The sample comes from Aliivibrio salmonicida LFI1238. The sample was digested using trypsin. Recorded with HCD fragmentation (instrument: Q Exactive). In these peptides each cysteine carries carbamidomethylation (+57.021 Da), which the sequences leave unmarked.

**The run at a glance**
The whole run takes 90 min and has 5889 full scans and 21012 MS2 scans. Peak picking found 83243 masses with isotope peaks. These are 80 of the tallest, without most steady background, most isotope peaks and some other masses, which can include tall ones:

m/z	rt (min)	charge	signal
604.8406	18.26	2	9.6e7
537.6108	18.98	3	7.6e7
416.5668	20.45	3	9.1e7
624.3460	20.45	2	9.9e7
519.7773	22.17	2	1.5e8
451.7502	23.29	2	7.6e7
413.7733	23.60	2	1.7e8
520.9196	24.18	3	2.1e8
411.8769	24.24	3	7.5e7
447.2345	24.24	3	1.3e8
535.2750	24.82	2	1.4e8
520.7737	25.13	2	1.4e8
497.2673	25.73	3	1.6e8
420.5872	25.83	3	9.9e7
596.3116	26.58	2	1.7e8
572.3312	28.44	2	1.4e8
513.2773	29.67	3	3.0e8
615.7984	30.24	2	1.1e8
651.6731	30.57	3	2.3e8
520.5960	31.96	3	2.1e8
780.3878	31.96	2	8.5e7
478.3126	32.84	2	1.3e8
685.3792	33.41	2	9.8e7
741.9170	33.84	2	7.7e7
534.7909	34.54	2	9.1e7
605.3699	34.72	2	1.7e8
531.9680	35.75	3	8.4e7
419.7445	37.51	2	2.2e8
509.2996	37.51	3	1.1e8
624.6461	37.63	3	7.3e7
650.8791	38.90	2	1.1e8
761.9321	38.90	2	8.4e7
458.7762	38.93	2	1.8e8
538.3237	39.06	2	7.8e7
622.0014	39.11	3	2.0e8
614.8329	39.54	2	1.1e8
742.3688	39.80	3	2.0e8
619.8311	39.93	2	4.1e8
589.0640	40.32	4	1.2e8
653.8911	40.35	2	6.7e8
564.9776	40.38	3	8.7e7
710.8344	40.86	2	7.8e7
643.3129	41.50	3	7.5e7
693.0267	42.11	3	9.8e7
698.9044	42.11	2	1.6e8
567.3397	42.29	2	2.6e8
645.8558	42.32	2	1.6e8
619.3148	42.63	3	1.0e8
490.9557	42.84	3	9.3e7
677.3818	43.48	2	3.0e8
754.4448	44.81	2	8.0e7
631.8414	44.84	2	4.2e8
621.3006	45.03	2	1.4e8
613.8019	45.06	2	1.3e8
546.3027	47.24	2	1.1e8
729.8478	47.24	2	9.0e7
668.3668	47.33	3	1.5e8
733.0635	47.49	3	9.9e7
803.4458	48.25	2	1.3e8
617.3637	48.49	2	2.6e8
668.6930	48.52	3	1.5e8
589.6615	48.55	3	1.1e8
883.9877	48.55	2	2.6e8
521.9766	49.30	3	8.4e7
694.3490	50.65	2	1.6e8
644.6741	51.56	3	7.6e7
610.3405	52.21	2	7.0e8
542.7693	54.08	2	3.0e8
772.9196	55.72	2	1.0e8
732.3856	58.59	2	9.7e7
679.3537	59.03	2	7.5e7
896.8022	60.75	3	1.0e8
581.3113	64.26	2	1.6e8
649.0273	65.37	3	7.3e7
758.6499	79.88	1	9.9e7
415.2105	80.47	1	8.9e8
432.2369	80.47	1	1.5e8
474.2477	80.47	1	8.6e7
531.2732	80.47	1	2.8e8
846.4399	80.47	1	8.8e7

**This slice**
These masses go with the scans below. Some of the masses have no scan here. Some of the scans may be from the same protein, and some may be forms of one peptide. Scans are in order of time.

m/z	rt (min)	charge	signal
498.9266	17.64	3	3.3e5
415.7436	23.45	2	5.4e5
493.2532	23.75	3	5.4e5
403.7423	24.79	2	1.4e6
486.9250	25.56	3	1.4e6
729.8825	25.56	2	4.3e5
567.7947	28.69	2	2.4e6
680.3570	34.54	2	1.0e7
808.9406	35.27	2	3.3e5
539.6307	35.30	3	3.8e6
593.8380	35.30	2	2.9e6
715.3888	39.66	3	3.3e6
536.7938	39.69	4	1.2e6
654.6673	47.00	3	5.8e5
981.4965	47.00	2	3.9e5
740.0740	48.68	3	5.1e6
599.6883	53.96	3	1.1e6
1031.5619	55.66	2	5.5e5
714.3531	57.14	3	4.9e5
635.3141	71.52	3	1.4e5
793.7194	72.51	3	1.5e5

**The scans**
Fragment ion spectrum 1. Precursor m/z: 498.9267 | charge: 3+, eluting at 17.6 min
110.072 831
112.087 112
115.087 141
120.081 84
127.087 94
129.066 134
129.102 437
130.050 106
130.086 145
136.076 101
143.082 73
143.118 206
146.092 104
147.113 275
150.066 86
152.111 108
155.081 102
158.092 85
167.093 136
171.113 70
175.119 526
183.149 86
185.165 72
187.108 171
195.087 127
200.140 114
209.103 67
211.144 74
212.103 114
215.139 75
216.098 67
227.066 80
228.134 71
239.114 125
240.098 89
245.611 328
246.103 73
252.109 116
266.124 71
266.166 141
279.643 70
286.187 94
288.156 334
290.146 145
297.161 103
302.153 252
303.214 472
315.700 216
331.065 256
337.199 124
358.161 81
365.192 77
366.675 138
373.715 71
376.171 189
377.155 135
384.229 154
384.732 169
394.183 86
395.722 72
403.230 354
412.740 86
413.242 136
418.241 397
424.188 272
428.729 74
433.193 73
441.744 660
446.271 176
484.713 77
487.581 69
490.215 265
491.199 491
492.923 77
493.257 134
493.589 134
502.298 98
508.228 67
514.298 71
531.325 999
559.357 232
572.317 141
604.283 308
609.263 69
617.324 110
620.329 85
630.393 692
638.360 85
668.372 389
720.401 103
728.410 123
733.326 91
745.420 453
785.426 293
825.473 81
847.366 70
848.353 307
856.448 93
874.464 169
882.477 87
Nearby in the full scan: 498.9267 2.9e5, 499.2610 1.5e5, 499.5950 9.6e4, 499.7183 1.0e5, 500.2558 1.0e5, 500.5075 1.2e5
Call: QQHNLEDVLDRK (confidence 99%)
Protein: Glutamate synthase [NADPH] large chain (gltB, B6EKZ4)
Ions assigned: 147.113 (y1), 303.214 (y2), 152.111 (y2++), 418.241 (y3), 531.325 (y4), 266.166 (y4++), 630.393 (y5), 315.700 (y5++), 745.420 (y6), 874.464 (y7), 394.183 (b3), 508.228 (b4), 433.193 (b7++), 129.102 (y1-H2O), 130.086 (y1-NH3), 286.187 (y2-NH3), 514.298 (y4-NH3), 856.448 (y7-H2O), 428.729 (y7-H2O++), 239.114 (b2-H2O), 240.098 (b2-NH3), 376.171 (b3-H2O), 377.155 (b3-NH3), 490.215 (b4-H2O), 491.199 (b4-NH3), 245.611 (b4-H2O++), 246.103 (b4-NH3++), 604.283 (b5-NH3), 302.153 (b5-H2O++), 733.326 (b6-NH3), 366.675 (b6-H2O++), 847.366 (b7-H2O), 848.353 (b7-NH3), 424.188 (b7-H2O++), 492.923 (p-H2O+++), 252.109 (HN internal), 266.124 (QH internal), 358.161 (LED internal), 110.072 (Imm-H), 112.087 (Imm-R-NH3), 493.257 (p-H2O+++ isotope), 493.589 (p-H2O+++ 2nd isotope)
Probably mixed in: GLGHAILTGR (2+), giving 171.113 (b2), 175.119 (y1), 228.134 (b3), 365.192 (b4), 446.271 (y4), 559.357 (y5)

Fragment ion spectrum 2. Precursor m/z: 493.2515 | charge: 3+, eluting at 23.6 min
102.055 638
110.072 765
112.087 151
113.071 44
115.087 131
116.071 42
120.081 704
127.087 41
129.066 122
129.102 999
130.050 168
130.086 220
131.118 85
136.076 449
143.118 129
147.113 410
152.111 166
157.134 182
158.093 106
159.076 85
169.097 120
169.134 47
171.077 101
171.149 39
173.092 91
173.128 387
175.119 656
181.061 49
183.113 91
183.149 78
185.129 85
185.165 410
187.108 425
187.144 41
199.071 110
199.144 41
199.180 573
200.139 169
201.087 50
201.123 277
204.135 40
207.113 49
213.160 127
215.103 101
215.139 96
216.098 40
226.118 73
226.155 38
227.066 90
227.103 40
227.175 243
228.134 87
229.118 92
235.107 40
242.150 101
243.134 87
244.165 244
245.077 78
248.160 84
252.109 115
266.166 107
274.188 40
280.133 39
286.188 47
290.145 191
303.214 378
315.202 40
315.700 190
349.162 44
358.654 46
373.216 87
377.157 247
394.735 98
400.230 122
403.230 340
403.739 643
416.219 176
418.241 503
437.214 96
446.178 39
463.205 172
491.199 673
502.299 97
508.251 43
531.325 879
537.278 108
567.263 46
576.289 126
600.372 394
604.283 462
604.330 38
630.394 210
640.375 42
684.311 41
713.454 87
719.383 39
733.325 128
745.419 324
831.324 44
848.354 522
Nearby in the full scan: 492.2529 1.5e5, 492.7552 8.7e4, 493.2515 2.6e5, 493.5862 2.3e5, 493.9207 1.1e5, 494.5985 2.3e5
Against scan 1, this peptide measures about 17.03 Da lighter. The peaks in common include that scan's y2, y2++, y3, y4, y4++, y5, y5++ and y6. Moved by the same mass: scan 1's b3 to 377.157, b4 to 491.199.
Call: (-17.03)-QQHNLEDVLDRK (confidence 99%)
Protein: Glutamate synthase [NADPH] large chain (gltB, B6EKZ4)
Ions assigned: 147.113 (y1), 303.214 (y2), 152.111 (y2++), 418.241 (y3), 531.325 (y4), 266.166 (y4++), 630.394 (y5), 315.700 (y5++), 745.419 (y6), 373.216 (y6++), 377.157 (b3), 491.199 (b4), 604.283 (b5), 733.325 (b6), 848.354 (b7), 129.102 (y1-H2O), 130.086 (y1-NH3), 286.188 (y2-NH3), 400.230 (y3-H2O), 358.654 (b6-NH3++), 831.324 (b7-NH3), 349.162 (a3), 463.205 (a4), 576.289 (a5), 102.055 (Imm-E), 110.072 (Imm-H), 112.087 (Imm-R-NH3)

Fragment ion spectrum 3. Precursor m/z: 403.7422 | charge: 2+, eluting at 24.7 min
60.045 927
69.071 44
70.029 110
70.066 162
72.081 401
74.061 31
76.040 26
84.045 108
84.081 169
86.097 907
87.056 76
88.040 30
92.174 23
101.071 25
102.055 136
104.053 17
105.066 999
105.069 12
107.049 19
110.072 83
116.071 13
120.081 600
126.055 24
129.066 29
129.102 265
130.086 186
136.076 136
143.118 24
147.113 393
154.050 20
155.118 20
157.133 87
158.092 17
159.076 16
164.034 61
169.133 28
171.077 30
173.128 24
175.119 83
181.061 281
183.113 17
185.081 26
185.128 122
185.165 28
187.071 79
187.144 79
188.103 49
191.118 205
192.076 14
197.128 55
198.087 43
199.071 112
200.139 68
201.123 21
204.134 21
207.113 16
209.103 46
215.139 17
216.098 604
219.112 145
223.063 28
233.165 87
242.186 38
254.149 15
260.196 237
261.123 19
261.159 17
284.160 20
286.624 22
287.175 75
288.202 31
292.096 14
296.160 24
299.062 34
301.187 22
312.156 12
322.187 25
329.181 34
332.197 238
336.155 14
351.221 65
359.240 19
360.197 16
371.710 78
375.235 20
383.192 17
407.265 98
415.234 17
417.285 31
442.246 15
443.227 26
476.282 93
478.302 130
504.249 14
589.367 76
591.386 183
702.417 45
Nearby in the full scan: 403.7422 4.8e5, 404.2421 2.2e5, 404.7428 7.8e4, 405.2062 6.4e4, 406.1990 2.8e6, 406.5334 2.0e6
Call: SQLAFIK (confidence 99%)
Protein: Glutamate synthase [NADPH] large chain (gltB, B6EKZ4)
Ions assigned: 147.113 (y1), 260.196 (y2), 407.265 (y3), 478.302 (y4), 591.386 (y5), 216.098 (b2), 329.181 (b3), 129.102 (y1-H2O), 130.086 (y1-NH3), 242.186 (y2-H2O), 702.417 (y6-NH3), 198.087 (b2-H2O), 199.071 (b2-NH3), 312.156 (b3-NH3), 383.192 (b4-NH3), 60.045 (a1), 188.103 (a2), 301.187 (a3), 157.133 (LA-CO internal), 185.128 (LA internal), 191.118 (AF-CO internal), 219.112 (AF internal), 233.165 (FI-CO internal), 261.159 (FI internal), 332.197 (LAF internal), 84.045 (Imm-Q-NH3), 84.081 (Imm-K-NH3), 86.097 (Imm-L/I), 101.071 (Imm-Q), 120.081 (Imm-F)

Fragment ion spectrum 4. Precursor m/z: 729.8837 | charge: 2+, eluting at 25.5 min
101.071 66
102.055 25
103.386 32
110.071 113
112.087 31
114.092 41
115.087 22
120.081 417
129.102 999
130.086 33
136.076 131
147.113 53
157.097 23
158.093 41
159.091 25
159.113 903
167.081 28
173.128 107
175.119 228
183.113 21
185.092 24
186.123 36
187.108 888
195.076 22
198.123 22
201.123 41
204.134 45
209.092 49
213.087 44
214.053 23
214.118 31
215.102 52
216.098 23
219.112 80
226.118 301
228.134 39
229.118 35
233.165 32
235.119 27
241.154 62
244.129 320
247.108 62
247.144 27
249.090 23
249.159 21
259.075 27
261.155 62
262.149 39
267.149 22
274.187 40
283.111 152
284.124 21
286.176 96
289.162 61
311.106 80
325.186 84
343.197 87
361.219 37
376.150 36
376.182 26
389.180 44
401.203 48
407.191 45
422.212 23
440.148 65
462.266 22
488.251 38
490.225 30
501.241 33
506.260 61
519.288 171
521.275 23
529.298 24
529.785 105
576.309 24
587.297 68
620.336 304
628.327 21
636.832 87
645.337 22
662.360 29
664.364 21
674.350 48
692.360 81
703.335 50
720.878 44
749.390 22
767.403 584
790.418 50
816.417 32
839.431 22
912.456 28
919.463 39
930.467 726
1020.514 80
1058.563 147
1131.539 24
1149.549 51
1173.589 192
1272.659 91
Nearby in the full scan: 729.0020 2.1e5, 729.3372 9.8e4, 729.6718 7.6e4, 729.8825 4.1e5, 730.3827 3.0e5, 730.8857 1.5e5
Call: SVVDKYFTGTVSR (confidence 99%)
Protein: Glutamate synthase [NADPH] large chain (gltB, B6EKZ4)
Ions assigned: 175.119 (y1), 262.149 (y2), 361.219 (y3), 462.266 (y4), 519.288 (y5), 620.336 (y6), 767.403 (y7), 930.467 (y8), 1058.563 (y9), 529.785 (y9++), 1173.589 (y10), 587.297 (y10++), 1272.659 (y11), 636.832 (y11++), 187.108 (b2), 286.176 (b3), 401.203 (b4), 529.298 (b5), 692.360 (b6), 839.431 (b7), 158.093 (y1-NH3), 749.390 (y7-H2O), 912.456 (y8-H2O), 521.275 (y9-NH3++), 674.350 (b6-H2O), 159.113 (a2), 664.364 (a6), 720.878 (p-H2O++), 173.128 (TV-CO internal), 183.113 (TV-H2O internal), 201.123 (TV internal), 215.102 (VD internal), 244.129 (DK internal), 343.197 (VDK internal), 407.191 (DKY internal), 506.260 (VDKY internal), 112.087 (Imm-R-NH3), 120.081 (Imm-F), 136.076 (Imm-Y)

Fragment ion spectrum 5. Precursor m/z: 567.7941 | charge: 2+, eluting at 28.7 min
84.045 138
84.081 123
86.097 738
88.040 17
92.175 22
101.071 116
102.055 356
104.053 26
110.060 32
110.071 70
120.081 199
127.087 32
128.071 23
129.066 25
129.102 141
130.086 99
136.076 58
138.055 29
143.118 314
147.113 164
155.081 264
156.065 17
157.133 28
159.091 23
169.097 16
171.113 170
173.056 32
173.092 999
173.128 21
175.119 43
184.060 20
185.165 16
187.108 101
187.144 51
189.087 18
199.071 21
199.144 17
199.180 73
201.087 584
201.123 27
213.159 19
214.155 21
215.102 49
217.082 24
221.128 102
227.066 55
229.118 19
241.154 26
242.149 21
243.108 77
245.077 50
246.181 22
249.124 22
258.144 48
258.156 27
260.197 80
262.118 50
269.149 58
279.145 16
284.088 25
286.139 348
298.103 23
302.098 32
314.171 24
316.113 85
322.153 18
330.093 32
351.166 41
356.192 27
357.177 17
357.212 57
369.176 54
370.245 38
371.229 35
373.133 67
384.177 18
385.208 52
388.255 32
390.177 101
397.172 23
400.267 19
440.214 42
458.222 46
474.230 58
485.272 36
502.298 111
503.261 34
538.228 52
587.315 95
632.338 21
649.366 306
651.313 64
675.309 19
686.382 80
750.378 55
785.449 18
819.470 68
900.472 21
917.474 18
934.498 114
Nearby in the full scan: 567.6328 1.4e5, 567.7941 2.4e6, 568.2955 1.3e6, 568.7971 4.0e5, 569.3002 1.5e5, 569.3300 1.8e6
Call: AEDGIFNQIK (confidence 99%)
Protein: Glutamate synthase [NADPH] large chain (gltB, B6EKZ4)
Ions assigned: 147.113 (y1), 260.197 (y2), 388.255 (y3), 502.298 (y4), 649.366 (y5), 819.470 (y7), 934.498 (y8), 201.087 (b2), 316.113 (b3), 373.133 (b4), 129.102 (y1-H2O), 130.086 (y1-NH3), 370.245 (y3-H2O), 371.229 (y3-NH3), 485.272 (y4-NH3), 632.338 (y5-NH3), 917.474 (y8-NH3), 298.103 (b3-H2O), 173.092 (a2), 173.056 (DG internal), 214.155 (QI-CO internal), 217.082 (ED-CO internal), 227.066 (ED-H2O internal), 242.149 (QI internal), 243.108 (NQ internal), 245.077 (ED internal), 262.118 (FN internal), 284.088 (EDG-H2O internal), 302.098 (EDG internal), 356.192 (NQI internal), 390.177 (FNQ internal), 503.261 (IFNQ internal), 84.045 (Imm-E-H2O), 84.081 (Imm-K-NH3), 86.097 (Imm-L/I), 88.040 (Imm-D), 101.071 (Imm-Q), 102.055 (Imm-E), 120.081 (Imm-F)
Probably mixed in: GIDVVLSEM(+15.99)R (2+), giving 171.113 (b2), 175.119 (y1), 286.139 (b3), 322.153 (y2), 385.208 (b4), 538.228 (y4), 651.313 (y5), 750.378 (y6)

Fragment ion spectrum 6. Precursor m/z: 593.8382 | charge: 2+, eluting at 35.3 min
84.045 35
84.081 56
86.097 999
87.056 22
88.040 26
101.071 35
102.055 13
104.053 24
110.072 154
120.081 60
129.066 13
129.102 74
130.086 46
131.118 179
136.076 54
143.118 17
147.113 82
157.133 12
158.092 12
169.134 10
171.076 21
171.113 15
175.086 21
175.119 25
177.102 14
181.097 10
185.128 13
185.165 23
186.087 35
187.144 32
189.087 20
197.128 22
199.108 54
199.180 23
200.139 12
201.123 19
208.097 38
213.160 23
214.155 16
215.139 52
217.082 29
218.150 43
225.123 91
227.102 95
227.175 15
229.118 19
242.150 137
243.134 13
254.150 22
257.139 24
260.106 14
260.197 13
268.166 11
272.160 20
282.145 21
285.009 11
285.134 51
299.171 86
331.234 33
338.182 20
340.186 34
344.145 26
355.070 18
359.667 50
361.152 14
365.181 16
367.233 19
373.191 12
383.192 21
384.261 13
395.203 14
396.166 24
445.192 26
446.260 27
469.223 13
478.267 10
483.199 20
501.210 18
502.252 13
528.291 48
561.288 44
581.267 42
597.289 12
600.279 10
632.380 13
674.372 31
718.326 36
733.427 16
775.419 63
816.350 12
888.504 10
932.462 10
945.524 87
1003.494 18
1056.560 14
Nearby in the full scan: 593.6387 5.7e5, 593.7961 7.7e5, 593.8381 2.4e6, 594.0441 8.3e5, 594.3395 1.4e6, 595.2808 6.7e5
Call: IQGLTIDDIAK (confidence 99%)
Protein: Glutamate synthase [NADPH] large chain (gltB, B6EKZ4)
Ions assigned: 147.113 (y1), 218.150 (y2), 331.234 (y3), 446.260 (y4), 561.288 (y5), 674.372 (y6), 775.419 (y7), 888.504 (y8), 945.524 (y9), 242.150 (b2), 299.171 (b3), 129.102 (y1-H2O), 130.086 (y1-NH3), 200.139 (y2-H2O), 201.123 (y2-NH3), 1056.560 (y10-NH3), 528.291 (y10-H2O++), 225.123 (b2-NH3), 282.145 (b3-NH3), 214.155 (a2), 143.118 (GL-CO internal), 157.133 (IA-CO internal), 158.092 (QG-CO internal), 171.113 (GL internal), 185.128 (IA internal), 186.087 (QG internal), 187.144 (LT-CO internal), 197.128 (LT-H2O internal), 215.139 (LT internal), 229.118 (ID internal), 254.150 (GLT-H2O internal), 272.160 (GLT internal), 344.145 (IDD internal), 445.192 (TIDD internal), 84.045 (Imm-Q-NH3), 84.081 (Imm-K-NH3), 86.097 (Imm-L/I), 88.040 (Imm-D), 101.071 (Imm-Q)

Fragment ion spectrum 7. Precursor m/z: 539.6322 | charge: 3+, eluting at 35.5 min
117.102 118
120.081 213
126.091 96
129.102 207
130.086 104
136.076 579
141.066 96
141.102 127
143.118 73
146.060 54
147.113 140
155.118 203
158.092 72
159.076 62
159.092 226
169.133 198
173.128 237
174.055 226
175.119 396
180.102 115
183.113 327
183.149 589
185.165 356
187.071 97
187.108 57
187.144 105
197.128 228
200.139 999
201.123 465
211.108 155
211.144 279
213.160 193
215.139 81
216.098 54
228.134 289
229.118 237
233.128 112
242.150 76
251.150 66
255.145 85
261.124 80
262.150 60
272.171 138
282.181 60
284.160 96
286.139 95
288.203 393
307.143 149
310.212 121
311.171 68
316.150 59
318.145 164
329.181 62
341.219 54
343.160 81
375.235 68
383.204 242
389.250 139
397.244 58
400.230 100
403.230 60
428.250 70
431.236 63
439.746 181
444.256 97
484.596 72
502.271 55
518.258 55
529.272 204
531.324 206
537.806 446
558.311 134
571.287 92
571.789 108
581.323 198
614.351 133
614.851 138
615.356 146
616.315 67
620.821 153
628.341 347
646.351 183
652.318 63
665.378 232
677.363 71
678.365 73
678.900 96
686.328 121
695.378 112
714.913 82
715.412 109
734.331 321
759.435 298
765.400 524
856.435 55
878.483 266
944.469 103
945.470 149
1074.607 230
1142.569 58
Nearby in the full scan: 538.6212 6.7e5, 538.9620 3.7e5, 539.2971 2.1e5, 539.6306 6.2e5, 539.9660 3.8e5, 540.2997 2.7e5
Call: NLDLSPVLHVEQPR (confidence 99%)
Protein: Glutamate synthase [NADPH] large chain (gltB, B6EKZ4)
Ions assigned: 175.119 (y1), 272.171 (y2), 400.230 (y3), 529.272 (y4), 628.341 (y5), 765.400 (y6), 383.204 (y6++), 878.483 (y7), 439.746 (y7++), 1074.607 (y9), 537.806 (y9++), 581.323 (y10++), 695.378 (y12++), 228.134 (b2), 343.160 (b3), 158.092 (y1-NH3), 255.145 (y2-NH3), 431.236 (y7-NH3++), 211.108 (b2-NH3), 200.139 (a2), 284.160 (SPV internal), 310.212 (PVL internal), 316.150 (DLS internal), 397.244 (LSPV internal)

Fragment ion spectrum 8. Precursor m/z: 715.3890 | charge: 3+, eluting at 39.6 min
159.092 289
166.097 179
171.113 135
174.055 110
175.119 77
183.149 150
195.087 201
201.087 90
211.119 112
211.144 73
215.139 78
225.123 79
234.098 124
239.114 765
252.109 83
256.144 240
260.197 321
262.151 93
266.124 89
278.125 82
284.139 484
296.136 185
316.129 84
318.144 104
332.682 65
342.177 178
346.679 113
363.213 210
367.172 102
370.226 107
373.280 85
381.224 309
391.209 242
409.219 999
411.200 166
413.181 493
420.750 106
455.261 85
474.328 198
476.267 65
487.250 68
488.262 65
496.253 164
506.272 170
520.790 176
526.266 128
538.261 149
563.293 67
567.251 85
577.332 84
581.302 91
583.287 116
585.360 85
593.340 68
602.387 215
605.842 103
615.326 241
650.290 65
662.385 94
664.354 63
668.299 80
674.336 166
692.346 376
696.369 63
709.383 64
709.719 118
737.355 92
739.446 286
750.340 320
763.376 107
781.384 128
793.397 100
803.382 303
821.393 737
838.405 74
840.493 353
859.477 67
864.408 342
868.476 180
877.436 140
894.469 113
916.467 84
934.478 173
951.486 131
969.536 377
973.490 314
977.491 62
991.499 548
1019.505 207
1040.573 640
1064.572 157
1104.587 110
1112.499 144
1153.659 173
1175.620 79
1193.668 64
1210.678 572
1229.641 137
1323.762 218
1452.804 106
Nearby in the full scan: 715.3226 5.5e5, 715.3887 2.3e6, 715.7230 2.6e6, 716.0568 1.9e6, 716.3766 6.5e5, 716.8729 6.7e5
Call: HTGLPWELGLAETHQTLLK (confidence 99%)
Protein: Glutamate synthase [NADPH] large chain (gltB, B6EKZ4)
Ions assigned: 260.197 (y2), 373.280 (y3), 474.328 (y4), 602.387 (y5), 739.446 (y6), 370.226 (y6++), 840.493 (y7), 420.750 (y7++), 969.536 (y8), 1040.573 (y9), 520.790 (y9++), 1153.659 (y10), 577.332 (y10++), 1210.678 (y11), 605.842 (y11++), 1323.762 (y12), 662.385 (y12++), 1452.804 (y13), 868.476 (y15++), 239.114 (b2), 296.136 (b3), 409.219 (b4), 506.272 (b5), 692.346 (b6), 346.679 (b6++), 821.393 (b7), 411.200 (b7++), 934.478 (b8), 991.499 (b9), 496.253 (b9++), 1104.587 (b10), 1175.620 (b11), 585.360 (y5-NH3), 476.267 (y8-H2O++), 278.125 (b3-H2O), 391.209 (b4-H2O), 488.262 (b5-H2O), 674.336 (b6-H2O), 803.382 (b7-H2O), 916.467 (b8-H2O), 973.490 (b9-H2O), 487.250 (b9-H2O++), 877.436 (b16-H2O++), 211.119 (a2), 381.224 (a4), 664.354 (a6), 793.397 (a7), 709.383 (p-H2O+++), 709.719 (p-NH3+++), 171.113 (GL internal), 183.149 (LP-CO internal), 201.087 (AE internal), 211.144 (LP internal), 215.139 (TL internal), 256.144 (PW-CO internal), 266.124 (HQ internal), 284.139 (PW internal), 316.129 (WE internal), 367.172 (THQ internal), 413.181 (PWE internal), 526.266 (LPWE internal), 583.287 (PWELG internal), 696.369 (PWELGL internal), 159.092 (Imm-W)

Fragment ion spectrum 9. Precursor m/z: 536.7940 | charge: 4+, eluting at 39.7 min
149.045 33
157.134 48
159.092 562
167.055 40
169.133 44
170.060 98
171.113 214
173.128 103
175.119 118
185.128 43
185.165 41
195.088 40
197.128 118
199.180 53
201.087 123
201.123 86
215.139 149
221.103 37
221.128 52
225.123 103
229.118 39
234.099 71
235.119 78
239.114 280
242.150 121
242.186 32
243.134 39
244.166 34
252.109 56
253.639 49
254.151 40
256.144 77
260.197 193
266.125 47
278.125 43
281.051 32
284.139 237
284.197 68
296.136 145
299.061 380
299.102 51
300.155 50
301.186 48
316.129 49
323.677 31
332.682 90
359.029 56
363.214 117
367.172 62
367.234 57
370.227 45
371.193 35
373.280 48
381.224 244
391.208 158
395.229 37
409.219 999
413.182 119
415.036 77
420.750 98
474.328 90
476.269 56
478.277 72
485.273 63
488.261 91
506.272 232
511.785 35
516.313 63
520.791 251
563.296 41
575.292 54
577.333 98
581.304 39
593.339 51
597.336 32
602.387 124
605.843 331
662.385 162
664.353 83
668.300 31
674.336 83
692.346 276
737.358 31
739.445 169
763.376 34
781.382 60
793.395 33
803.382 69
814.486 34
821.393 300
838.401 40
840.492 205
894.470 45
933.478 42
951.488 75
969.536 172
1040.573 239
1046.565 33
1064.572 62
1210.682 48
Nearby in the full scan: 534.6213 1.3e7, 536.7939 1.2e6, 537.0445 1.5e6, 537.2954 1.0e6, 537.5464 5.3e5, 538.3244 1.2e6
Same neutral mass as scan 8, at another charge and at about the same time. The peaks in common include that scan's y7++, y8, y9, y9++, y10++, y11, y11++ and y12++.
Call: HTGLPWELGLAETHQTLLK (confidence 99%)
Protein: Glutamate synthase [NADPH] large chain (gltB, B6EKZ4)
Ions assigned: 260.197 (y2), 373.280 (y3), 474.328 (y4), 602.387 (y5), 739.445 (y6), 370.227 (y6++), 840.492 (y7), 420.750 (y7++), 969.536 (y8), 485.273 (y8++), 1040.573 (y9), 520.791 (y9++), 577.333 (y10++), 1210.682 (y11), 605.843 (y11++), 662.385 (y12++), 239.114 (b2), 296.136 (b3), 409.219 (b4), 506.272 (b5), 253.639 (b5++), 692.346 (b6), 821.393 (b7), 242.186 (y2-H2O), 476.269 (y8-H2O++), 511.785 (y9-H2O++), 221.103 (b2-H2O), 278.125 (b3-H2O), 391.208 (b4-H2O), 488.261 (b5-H2O), 674.336 (b6-H2O), 803.382 (b7-H2O), 381.224 (a4), 478.277 (a5), 664.353 (a6), 793.395 (a7), 157.134 (LA-CO internal), 171.113 (GL internal), 185.128 (LA internal), 197.128 (TL-H2O internal), 201.087 (AE internal), 215.139 (TL internal), 225.123 (EL-H2O internal), 242.150 (GLA internal), 243.134 (EL internal), 256.144 (PW-CO internal), 266.125 (HQ internal), 284.139 (PW internal), 284.197 (LGL internal), 300.155 (ELG internal), 316.129 (WE internal), 367.172 (THQ internal), 371.193 (GLAE internal), 413.182 (PWE internal), 159.092 (Imm-W)

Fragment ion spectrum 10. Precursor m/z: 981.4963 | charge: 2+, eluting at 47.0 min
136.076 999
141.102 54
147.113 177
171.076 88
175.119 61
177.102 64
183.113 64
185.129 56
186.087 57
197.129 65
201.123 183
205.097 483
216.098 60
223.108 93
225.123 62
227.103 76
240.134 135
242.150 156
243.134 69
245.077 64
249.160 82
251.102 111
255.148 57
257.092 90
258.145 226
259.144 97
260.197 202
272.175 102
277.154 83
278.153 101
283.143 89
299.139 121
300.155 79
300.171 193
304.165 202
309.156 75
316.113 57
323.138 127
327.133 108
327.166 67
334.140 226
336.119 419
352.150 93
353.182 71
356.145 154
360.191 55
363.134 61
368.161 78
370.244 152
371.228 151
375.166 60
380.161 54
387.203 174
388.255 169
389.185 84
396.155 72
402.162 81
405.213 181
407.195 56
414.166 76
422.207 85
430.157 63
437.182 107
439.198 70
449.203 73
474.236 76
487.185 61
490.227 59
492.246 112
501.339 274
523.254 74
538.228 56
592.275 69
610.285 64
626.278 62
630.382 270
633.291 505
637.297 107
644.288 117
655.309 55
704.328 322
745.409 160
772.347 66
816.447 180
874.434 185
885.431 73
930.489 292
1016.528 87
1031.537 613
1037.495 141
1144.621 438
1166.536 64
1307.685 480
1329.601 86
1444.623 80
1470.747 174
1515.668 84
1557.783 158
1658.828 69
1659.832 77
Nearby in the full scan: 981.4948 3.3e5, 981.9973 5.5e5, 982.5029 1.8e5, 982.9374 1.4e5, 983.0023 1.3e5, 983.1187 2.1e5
Call: FGVTSYYLTNADELQIK (confidence 99%)
Protein: Glutamate synthase [NADPH] large chain (gltB, B6EKZ4)
Ions assigned: 147.113 (y1), 260.197 (y2), 388.255 (y3), 501.339 (y4), 630.382 (y5), 745.409 (y6), 816.447 (y7), 930.489 (y8), 1031.537 (y9), 1144.621 (y10), 1307.685 (y11), 1470.747 (y12), 1557.783 (y13), 1658.828 (y14), 205.097 (b2), 304.165 (b3), 405.213 (b4), 492.246 (b5), 655.309 (b6), 370.244 (y3-H2O), 371.228 (y3-NH3), 387.203 (b4-H2O), 474.236 (b5-H2O), 637.297 (b6-H2O), 1444.623 (b13-NH3), 177.102 (a2), 183.113 (VT-H2O internal), 186.087 (NA internal), 201.123 (VT internal), 216.098 (TN internal), 223.108 (SY-CO internal), 225.123 (EL-H2O internal), 240.134 (GVT-H2O internal), 242.150 (LQ internal), 243.134 (EL internal), 245.077 (DE internal), 249.160 (YL-CO internal), 251.102 (SY internal), 258.145 (GVT internal), 277.154 (YL internal), 299.139 (YY-CO internal), 316.113 (ADE internal), 327.133 (YY internal), 334.140 (TSY-H2O internal), 352.150 (TSY internal), 396.155 (SYY-H2O internal), 402.162 (TNAD internal), 414.166 (SYY internal), 430.157 (NADE internal), 136.076 (Imm-Y), 1659.832 (y14 isotope)

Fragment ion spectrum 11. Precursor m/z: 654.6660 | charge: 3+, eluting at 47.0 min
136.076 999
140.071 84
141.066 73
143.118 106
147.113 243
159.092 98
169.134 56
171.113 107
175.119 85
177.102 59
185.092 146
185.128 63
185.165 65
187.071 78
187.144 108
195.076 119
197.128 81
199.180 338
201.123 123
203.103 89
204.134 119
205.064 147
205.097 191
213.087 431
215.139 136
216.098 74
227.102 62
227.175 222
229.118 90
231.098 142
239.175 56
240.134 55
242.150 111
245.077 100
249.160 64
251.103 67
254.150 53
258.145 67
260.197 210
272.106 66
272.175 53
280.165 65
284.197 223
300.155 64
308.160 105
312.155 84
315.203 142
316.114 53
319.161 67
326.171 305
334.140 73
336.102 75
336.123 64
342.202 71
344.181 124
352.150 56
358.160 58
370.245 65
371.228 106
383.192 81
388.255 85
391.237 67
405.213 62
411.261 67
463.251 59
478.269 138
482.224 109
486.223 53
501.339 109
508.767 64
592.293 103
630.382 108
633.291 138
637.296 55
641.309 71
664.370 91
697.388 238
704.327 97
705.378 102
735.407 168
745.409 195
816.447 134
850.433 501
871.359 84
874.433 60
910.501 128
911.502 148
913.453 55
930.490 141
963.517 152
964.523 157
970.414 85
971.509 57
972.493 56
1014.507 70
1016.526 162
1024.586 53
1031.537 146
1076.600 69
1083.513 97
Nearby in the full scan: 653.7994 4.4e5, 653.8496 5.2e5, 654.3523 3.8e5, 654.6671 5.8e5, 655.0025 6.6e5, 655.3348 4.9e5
Same neutral mass as scan 10, at another charge and at about the same time. Shared peaks include scan 10's y2, y3, y4, y5, y6, y7, y8 and y9.
Call: FGVTSYYLTNADELQIK (confidence 99%)
Protein: Glutamate synthase [NADPH] large chain (gltB, B6EKZ4)
Ions assigned: 147.113 (y1), 260.197 (y2), 388.255 (y3), 501.339 (y4), 630.382 (y5), 745.409 (y6), 816.447 (y7), 930.490 (y8), 1031.537 (y9), 205.097 (b2), 405.213 (b4), 370.245 (y3-H2O), 371.228 (y3-NH3), 637.296 (b6-H2O), 913.453 (b8-H2O), 177.102 (a2), 240.134 (GVT-H2O internal), 258.145 (GVT internal), 316.114 (ADE internal), 334.140 (TSY-H2O internal), 352.150 (TSY internal), 358.160 (DEL internal), 486.223 (DELQ internal), 136.076 (Imm-Y)
Probably mixed in: ETLIDASVSMLK (2+), giving 231.098 (b2), 344.181 (b3), 391.237 (y3), 478.269 (y4), 664.370 (y6), 735.407 (y7), 850.433 (y8), 963.517 (y9), 1076.600 (y10)

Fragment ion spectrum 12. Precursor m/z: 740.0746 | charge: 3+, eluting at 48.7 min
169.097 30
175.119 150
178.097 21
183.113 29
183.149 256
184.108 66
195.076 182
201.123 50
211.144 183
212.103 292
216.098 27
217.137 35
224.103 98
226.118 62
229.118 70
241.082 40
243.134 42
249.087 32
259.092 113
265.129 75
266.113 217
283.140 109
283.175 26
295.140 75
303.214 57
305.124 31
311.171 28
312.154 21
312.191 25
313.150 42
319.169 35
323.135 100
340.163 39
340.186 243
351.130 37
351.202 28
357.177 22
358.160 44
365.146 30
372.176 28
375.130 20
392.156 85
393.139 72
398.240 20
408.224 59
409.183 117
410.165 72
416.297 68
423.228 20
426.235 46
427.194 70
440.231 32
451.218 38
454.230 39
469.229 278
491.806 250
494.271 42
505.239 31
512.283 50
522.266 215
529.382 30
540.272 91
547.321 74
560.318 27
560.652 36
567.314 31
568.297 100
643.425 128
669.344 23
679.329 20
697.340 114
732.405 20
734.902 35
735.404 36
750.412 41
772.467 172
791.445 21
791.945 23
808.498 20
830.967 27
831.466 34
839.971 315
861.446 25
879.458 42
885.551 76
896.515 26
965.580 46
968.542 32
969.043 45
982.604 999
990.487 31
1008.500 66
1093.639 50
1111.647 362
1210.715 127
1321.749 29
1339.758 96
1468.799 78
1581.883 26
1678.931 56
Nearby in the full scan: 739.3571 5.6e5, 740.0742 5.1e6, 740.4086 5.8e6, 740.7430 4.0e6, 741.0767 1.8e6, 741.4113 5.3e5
Call: NPAGSIPLEEVEPIENILKR (confidence 99%)
Protein: Glutamate synthase [NADPH] large chain (gltB, B6EKZ4)
Ions assigned: 175.119 (y1), 303.214 (y2), 416.297 (y3), 529.382 (y4), 643.425 (y5), 772.467 (y6), 885.551 (y7), 982.604 (y8), 491.806 (y8++), 1111.647 (y9), 1210.715 (y10), 1339.758 (y11), 1468.799 (y12), 734.902 (y12++), 1581.883 (y13), 791.445 (y13++), 1678.931 (y14), 839.971 (y14++), 896.515 (y15++), 968.542 (y17++), 212.103 (b2), 283.140 (b3), 340.163 (b4), 427.194 (b5), 540.272 (b6), 750.412 (b8), 879.458 (b9), 1008.500 (b10), 965.580 (y8-NH3), 1093.639 (y9-H2O), 547.321 (y9-H2O++), 1321.749 (y11-H2O), 830.967 (y14-H2O++), 831.466 (y14-NH3++), 195.076 (b2-NH3), 265.129 (b3-H2O), 266.113 (b3-NH3), 323.135 (b4-NH3), 409.183 (b5-H2O), 410.165 (b5-NH3), 522.266 (b6-H2O), 732.405 (b8-H2O), 861.446 (b9-H2O), 990.487 (b10-H2O), 184.108 (a2), 512.283 (a6), 169.097 (PA internal), 183.113 (SI-H2O internal), 183.149 (IP-CO internal), 201.123 (SI internal), 211.144 (IP internal), 216.098 (AGS internal), 226.118 (PAG internal), 229.118 (EV internal), 241.082 (EE-H2O internal), 243.134 (LE internal), 259.092 (EE internal), 313.150 (PAGS internal), 340.186 (PLE internal), 357.177 (IEN internal), 358.160 (EEV internal), 372.176 (LEE internal), 426.235 (PAGSI internal), 454.230 (PIEN internal), 469.229 (PLEE internal), 567.314 (PIENI internal), 568.297 (PLEEV internal), 697.340 (PLEEVE internal), 735.404 (y12++ isotope), 791.945 (y13++ isotope), 969.043 (y17++ isotope)

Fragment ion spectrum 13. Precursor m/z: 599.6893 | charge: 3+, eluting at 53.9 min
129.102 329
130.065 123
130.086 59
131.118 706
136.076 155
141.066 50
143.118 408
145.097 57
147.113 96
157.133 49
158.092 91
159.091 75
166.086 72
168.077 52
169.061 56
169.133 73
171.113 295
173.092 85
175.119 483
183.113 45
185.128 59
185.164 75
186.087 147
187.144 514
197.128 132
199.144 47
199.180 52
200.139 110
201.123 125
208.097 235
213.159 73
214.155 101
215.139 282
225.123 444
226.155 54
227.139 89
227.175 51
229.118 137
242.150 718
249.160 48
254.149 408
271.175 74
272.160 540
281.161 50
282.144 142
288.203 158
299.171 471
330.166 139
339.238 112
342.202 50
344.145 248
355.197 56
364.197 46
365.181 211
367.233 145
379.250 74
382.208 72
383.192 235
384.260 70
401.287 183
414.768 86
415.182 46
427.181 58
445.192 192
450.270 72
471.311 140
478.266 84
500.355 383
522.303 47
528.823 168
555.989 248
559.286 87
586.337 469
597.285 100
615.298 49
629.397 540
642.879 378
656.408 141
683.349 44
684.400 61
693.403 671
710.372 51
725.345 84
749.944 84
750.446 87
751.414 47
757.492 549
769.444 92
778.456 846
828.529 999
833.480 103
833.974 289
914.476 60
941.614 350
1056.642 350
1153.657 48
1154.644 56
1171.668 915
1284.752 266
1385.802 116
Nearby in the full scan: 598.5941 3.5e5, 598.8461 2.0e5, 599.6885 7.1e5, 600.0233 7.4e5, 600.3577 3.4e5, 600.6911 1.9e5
Compared with scan 6, this peptide measures about 610.38 Da heavier. Recurring here: scan 6's b2 and b3. Shifted by that mass: that scan's y1 to 757.492 (y6 here), y2 to 828.529 (y7 here), y3 to 941.614 (y8 here), y4 to 1056.642 (y9 here), y5 to 1171.668 (y10 here).
Call: IQGLTIDDIAKEVLIR (confidence 99%)
Protein: Glutamate synthase [NADPH] large chain (gltB, B6EKZ4)
Ions assigned: 175.119 (y1), 288.203 (y2), 401.287 (y3), 500.355 (y4), 629.397 (y5), 757.492 (y6), 379.250 (y6++), 828.529 (y7), 414.768 (y7++), 941.614 (y8), 471.311 (y8++), 1056.642 (y9), 528.823 (y9++), 1171.668 (y10), 586.337 (y10++), 1284.752 (y11), 642.879 (y11++), 1385.802 (y12), 693.403 (y12++), 749.944 (y13++), 778.456 (y14++), 242.150 (b2), 299.171 (b3), 158.092 (y1-NH3), 384.260 (y3-NH3), 1153.657 (y10-H2O), 1154.644 (y10-NH3), 684.400 (y12-H2O++), 769.444 (y14-H2O++), 833.480 (y15-H2O++), 833.974 (y15-NH3++), 225.123 (b2-NH3), 281.161 (b3-H2O), 282.144 (b3-NH3), 214.155 (a2), 271.175 (a3), 143.118 (GL-CO internal), 157.133 (IA-CO internal), 171.113 (GL internal), 185.128 (IA internal), 185.164 (VL-CO internal), 186.087 (QG internal), 187.144 (LT-CO internal), 197.128 (LT-H2O internal), 199.180 (LI-CO internal), 200.139 (AK internal), 201.123 (ID-CO internal), 213.159 (VL internal), 215.139 (LT internal), 227.175 (LI internal), 229.118 (ID internal), 254.149 (GLT-H2O internal), 272.160 (GLT internal), 330.166 (TID internal), 342.202 (EVL internal), 344.145 (IDD internal), 415.182 (DDIA internal), 445.192 (TIDD internal), 750.446 (y13++ isotope)

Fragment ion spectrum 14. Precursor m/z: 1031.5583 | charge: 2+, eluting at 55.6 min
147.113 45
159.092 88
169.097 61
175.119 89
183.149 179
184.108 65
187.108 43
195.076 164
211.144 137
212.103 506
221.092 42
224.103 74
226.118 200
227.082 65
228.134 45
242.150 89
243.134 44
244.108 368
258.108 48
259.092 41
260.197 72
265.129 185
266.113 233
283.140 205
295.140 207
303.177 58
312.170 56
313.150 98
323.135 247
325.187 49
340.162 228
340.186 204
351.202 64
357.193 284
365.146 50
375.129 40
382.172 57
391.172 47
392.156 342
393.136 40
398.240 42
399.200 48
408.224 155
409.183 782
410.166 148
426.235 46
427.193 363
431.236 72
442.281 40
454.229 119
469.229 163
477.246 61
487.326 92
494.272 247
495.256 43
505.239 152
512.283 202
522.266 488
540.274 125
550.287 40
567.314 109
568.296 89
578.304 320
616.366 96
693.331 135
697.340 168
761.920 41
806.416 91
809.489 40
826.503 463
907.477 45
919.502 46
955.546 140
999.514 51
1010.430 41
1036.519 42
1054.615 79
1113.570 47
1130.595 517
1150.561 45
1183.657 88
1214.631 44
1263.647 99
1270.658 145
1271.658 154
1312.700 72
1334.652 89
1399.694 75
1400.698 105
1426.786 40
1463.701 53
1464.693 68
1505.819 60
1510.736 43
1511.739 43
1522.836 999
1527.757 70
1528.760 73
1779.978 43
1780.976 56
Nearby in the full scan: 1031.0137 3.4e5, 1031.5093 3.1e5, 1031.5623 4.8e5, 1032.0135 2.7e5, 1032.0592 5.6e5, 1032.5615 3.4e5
Compared with scan 12, this peptide measures about 156.10 Da lighter. Shared peaks include that scan's b2, b3, b4, b5 and b6. Shifted by that mass: that scan's y2 to 147.113 (y1 here), y3 to 260.197 (y2 here), y5 to 487.326 (y4 here), y6 to 616.366 (y5 here), y8 to 826.503 (y7 here).
Call: NPAGSIPLEEVEPIENILK (confidence 99%)
Protein: Glutamate synthase [NADPH] large chain (gltB, B6EKZ4)
Ions assigned: 147.113 (y1), 260.197 (y2), 487.326 (y4), 616.366 (y5), 826.503 (y7), 955.546 (y8), 1054.615 (y9), 1183.657 (y10), 1312.700 (y11), 1522.836 (y13), 761.920 (y13++), 1779.978 (y16), 212.103 (b2), 283.140 (b3), 340.162 (b4), 427.193 (b5), 540.274 (b6), 1505.819 (y13-NH3), 195.076 (b2-NH3), 265.129 (b3-H2O), 266.113 (b3-NH3), 323.135 (b4-NH3), 409.183 (b5-H2O), 410.166 (b5-NH3), 522.266 (b6-H2O), 184.108 (a2), 399.200 (a5), 512.283 (a6), 169.097 (PA internal), 183.149 (IP-CO internal), 211.144 (IP internal), 226.118 (PAG internal), 228.134 (NI internal), 243.134 (LE internal), 259.092 (EE internal), 313.150 (PAGS internal), 340.186 (PLE internal), 426.235 (PAGSI internal), 454.229 (PIEN internal), 469.229 (PLEE internal), 567.314 (PIENI internal), 568.296 (PLEEV internal), 697.340 (PLEEVE internal), 1780.976 (y16 isotope)
Probably mixed in: WGLLQEGM(+15.99)PNLLDFQQR (2+), giving 175.119 (y1), 244.108 (b2), 303.177 (y2), 357.193 (b3), 431.236 (y3), 578.304 (y4), 693.331 (y5), 806.416 (y6), 919.502 (y7), 1130.595 (y9), 1334.652 (y11), 1463.701 (y12)

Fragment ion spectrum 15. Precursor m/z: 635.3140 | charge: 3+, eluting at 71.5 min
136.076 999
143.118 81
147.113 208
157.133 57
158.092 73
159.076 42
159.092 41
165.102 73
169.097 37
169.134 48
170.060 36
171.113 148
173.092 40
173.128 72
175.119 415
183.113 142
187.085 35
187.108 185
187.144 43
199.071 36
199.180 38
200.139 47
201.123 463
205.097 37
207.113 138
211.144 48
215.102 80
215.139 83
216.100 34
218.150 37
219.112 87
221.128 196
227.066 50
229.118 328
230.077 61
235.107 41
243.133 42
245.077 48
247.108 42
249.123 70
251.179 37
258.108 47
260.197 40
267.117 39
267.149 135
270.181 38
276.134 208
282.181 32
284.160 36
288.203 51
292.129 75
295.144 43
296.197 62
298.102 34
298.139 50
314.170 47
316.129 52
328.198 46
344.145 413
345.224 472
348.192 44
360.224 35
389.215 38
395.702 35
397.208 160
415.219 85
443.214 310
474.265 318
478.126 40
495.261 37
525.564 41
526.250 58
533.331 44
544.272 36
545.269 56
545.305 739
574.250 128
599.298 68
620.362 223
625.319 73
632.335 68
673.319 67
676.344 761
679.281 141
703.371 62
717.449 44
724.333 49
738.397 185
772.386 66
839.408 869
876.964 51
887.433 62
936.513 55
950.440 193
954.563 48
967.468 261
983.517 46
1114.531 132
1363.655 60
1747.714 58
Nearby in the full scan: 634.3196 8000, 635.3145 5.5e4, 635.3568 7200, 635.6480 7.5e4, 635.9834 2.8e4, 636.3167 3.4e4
Call: VEDVVTFFQYMAEGLR (confidence 99%)
Protein: Glutamate synthase [NADPH] large chain (gltB, B6EKZ4)
Ions assigned: 175.119 (y1), 288.203 (y2), 345.224 (y3), 474.265 (y4), 545.305 (y5), 676.344 (y6), 839.408 (y7), 967.468 (y8), 1114.531 (y9), 229.118 (b2), 344.145 (b3), 443.214 (b4), 158.092 (y1-NH3), 328.198 (y3-NH3), 950.440 (y8-NH3), 673.319 (y11-NH3++), 625.319 (b6-H2O), 772.386 (b7-H2O), 201.123 (a2), 415.219 (a4), 143.118 (GL-CO internal), 171.113 (GL internal), 187.108 (DV-CO internal), 215.102 (DV internal), 221.128 (TF-CO internal), 227.066 (ED-H2O internal), 245.077 (ED internal), 249.123 (TF internal), 258.108 (AEG internal), 267.149 (FF-CO internal), 276.134 (FQ internal), 292.129 (QY internal), 295.144 (FF internal), 314.170 (DVV internal), 348.192 (VTF internal), 495.261 (VTFF internal), 136.076 (Imm-Y)

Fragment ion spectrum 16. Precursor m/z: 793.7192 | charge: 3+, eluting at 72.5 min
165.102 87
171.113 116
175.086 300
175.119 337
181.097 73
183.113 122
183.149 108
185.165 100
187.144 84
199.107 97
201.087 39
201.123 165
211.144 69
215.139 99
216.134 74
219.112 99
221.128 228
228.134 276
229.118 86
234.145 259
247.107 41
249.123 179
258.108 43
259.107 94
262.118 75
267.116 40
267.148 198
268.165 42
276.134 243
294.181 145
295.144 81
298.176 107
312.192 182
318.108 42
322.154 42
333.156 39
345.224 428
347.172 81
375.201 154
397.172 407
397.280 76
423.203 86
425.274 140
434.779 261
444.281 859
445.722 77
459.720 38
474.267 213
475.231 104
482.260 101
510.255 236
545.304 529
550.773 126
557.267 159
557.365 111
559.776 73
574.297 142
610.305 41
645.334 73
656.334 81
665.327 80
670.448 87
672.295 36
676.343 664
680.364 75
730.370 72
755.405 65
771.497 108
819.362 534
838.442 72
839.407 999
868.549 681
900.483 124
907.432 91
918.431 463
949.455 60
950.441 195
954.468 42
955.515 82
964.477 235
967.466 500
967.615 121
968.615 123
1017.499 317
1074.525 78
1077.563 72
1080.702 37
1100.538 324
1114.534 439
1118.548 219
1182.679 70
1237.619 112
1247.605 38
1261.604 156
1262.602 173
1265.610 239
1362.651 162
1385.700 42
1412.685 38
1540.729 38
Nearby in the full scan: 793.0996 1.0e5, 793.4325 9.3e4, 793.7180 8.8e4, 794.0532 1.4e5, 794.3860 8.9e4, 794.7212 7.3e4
Relative to scan 15, this peptide measures about 475.22 Da heavier. The peaks in common include scan 15's y1, y3, y4, y5, y6, y7, y8 and y9. Moved by the same mass: that scan's b3 to 819.362 (b7 here), b4 to 918.431 (b8 here).
Call: FDGRVEDVVTFFQYMAEGLR (confidence 99%)
Protein: Glutamate synthase [NADPH] large chain (gltB, B6EKZ4)
Ions assigned: 175.119 (y1), 345.224 (y3), 474.267 (y4), 545.304 (y5), 676.343 (y6), 839.407 (y7), 967.466 (y8), 1114.534 (y9), 1261.604 (y10), 1362.651 (y11), 819.362 (b7), 918.431 (b8), 459.720 (b8++), 1017.499 (b9), 1118.548 (b10), 559.776 (b10++), 1265.610 (b11), 1412.685 (b12), 1540.729 (b13), 949.455 (y8-H2O), 950.441 (y8-NH3), 475.231 (y8-H2O++), 1100.538 (b10-H2O), 550.773 (b10-H2O++), 1247.605 (b11-H2O), 1237.619 (a11), 171.113 (GL internal), 183.113 (VT-H2O internal), 201.087 (AE internal), 201.123 (VT internal), 221.128 (TF-CO internal), 229.118 (VE internal), 249.123 (TF internal), 258.108 (AEG internal), 267.148 (FF-CO internal), 276.134 (FQ internal), 295.144 (FF internal), 423.203 (FFQ internal), 1262.602 (y10 isotope)

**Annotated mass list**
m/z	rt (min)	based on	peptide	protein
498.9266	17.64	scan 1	QQHNLEDVLDRK	gltB
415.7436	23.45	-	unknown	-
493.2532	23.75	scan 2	(-17.03)-QQHNLEDVLDRK	gltB
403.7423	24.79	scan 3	SQLAFIK	gltB
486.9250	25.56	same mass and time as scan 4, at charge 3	SVVDKYFTGTVSR	gltB
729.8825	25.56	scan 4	SVVDKYFTGTVSR	gltB
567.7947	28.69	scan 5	AEDGIFNQIK	gltB
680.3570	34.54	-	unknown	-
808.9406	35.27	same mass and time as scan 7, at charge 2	NLDLSPVLHVEQPR	gltB
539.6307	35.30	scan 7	NLDLSPVLHVEQPR	gltB
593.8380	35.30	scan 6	IQGLTIDDIAK	gltB
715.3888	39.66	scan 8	HTGLPWELGLAETHQTLLK	gltB
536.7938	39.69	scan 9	HTGLPWELGLAETHQTLLK	gltB
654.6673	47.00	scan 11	FGVTSYYLTNADELQIK	gltB
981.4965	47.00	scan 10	FGVTSYYLTNADELQIK	gltB
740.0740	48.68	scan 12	NPAGSIPLEEVEPIENILKR	gltB
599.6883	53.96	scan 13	IQGLTIDDIAKEVLIR	gltB
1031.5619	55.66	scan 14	NPAGSIPLEEVEPIENILK	gltB
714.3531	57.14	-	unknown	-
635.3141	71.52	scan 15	VEDVVTFFQYMAEGLR	gltB
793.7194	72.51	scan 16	FDGRVEDVVTFFQYMAEGLR	gltB

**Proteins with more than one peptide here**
- Scans 1, 2, 3, 4, 5, 6, 7, 8, 9, 10, 11, 12, 13, 14, 15 and 16: 13 peptides of Glutamate synthase [NADPH] large chain (gltB, B6EKZ4). These scans cover residues 758-786, 857-883, 946-962, 1071-1089, 1159-1178 and 1212-1247 of its 1515 residues.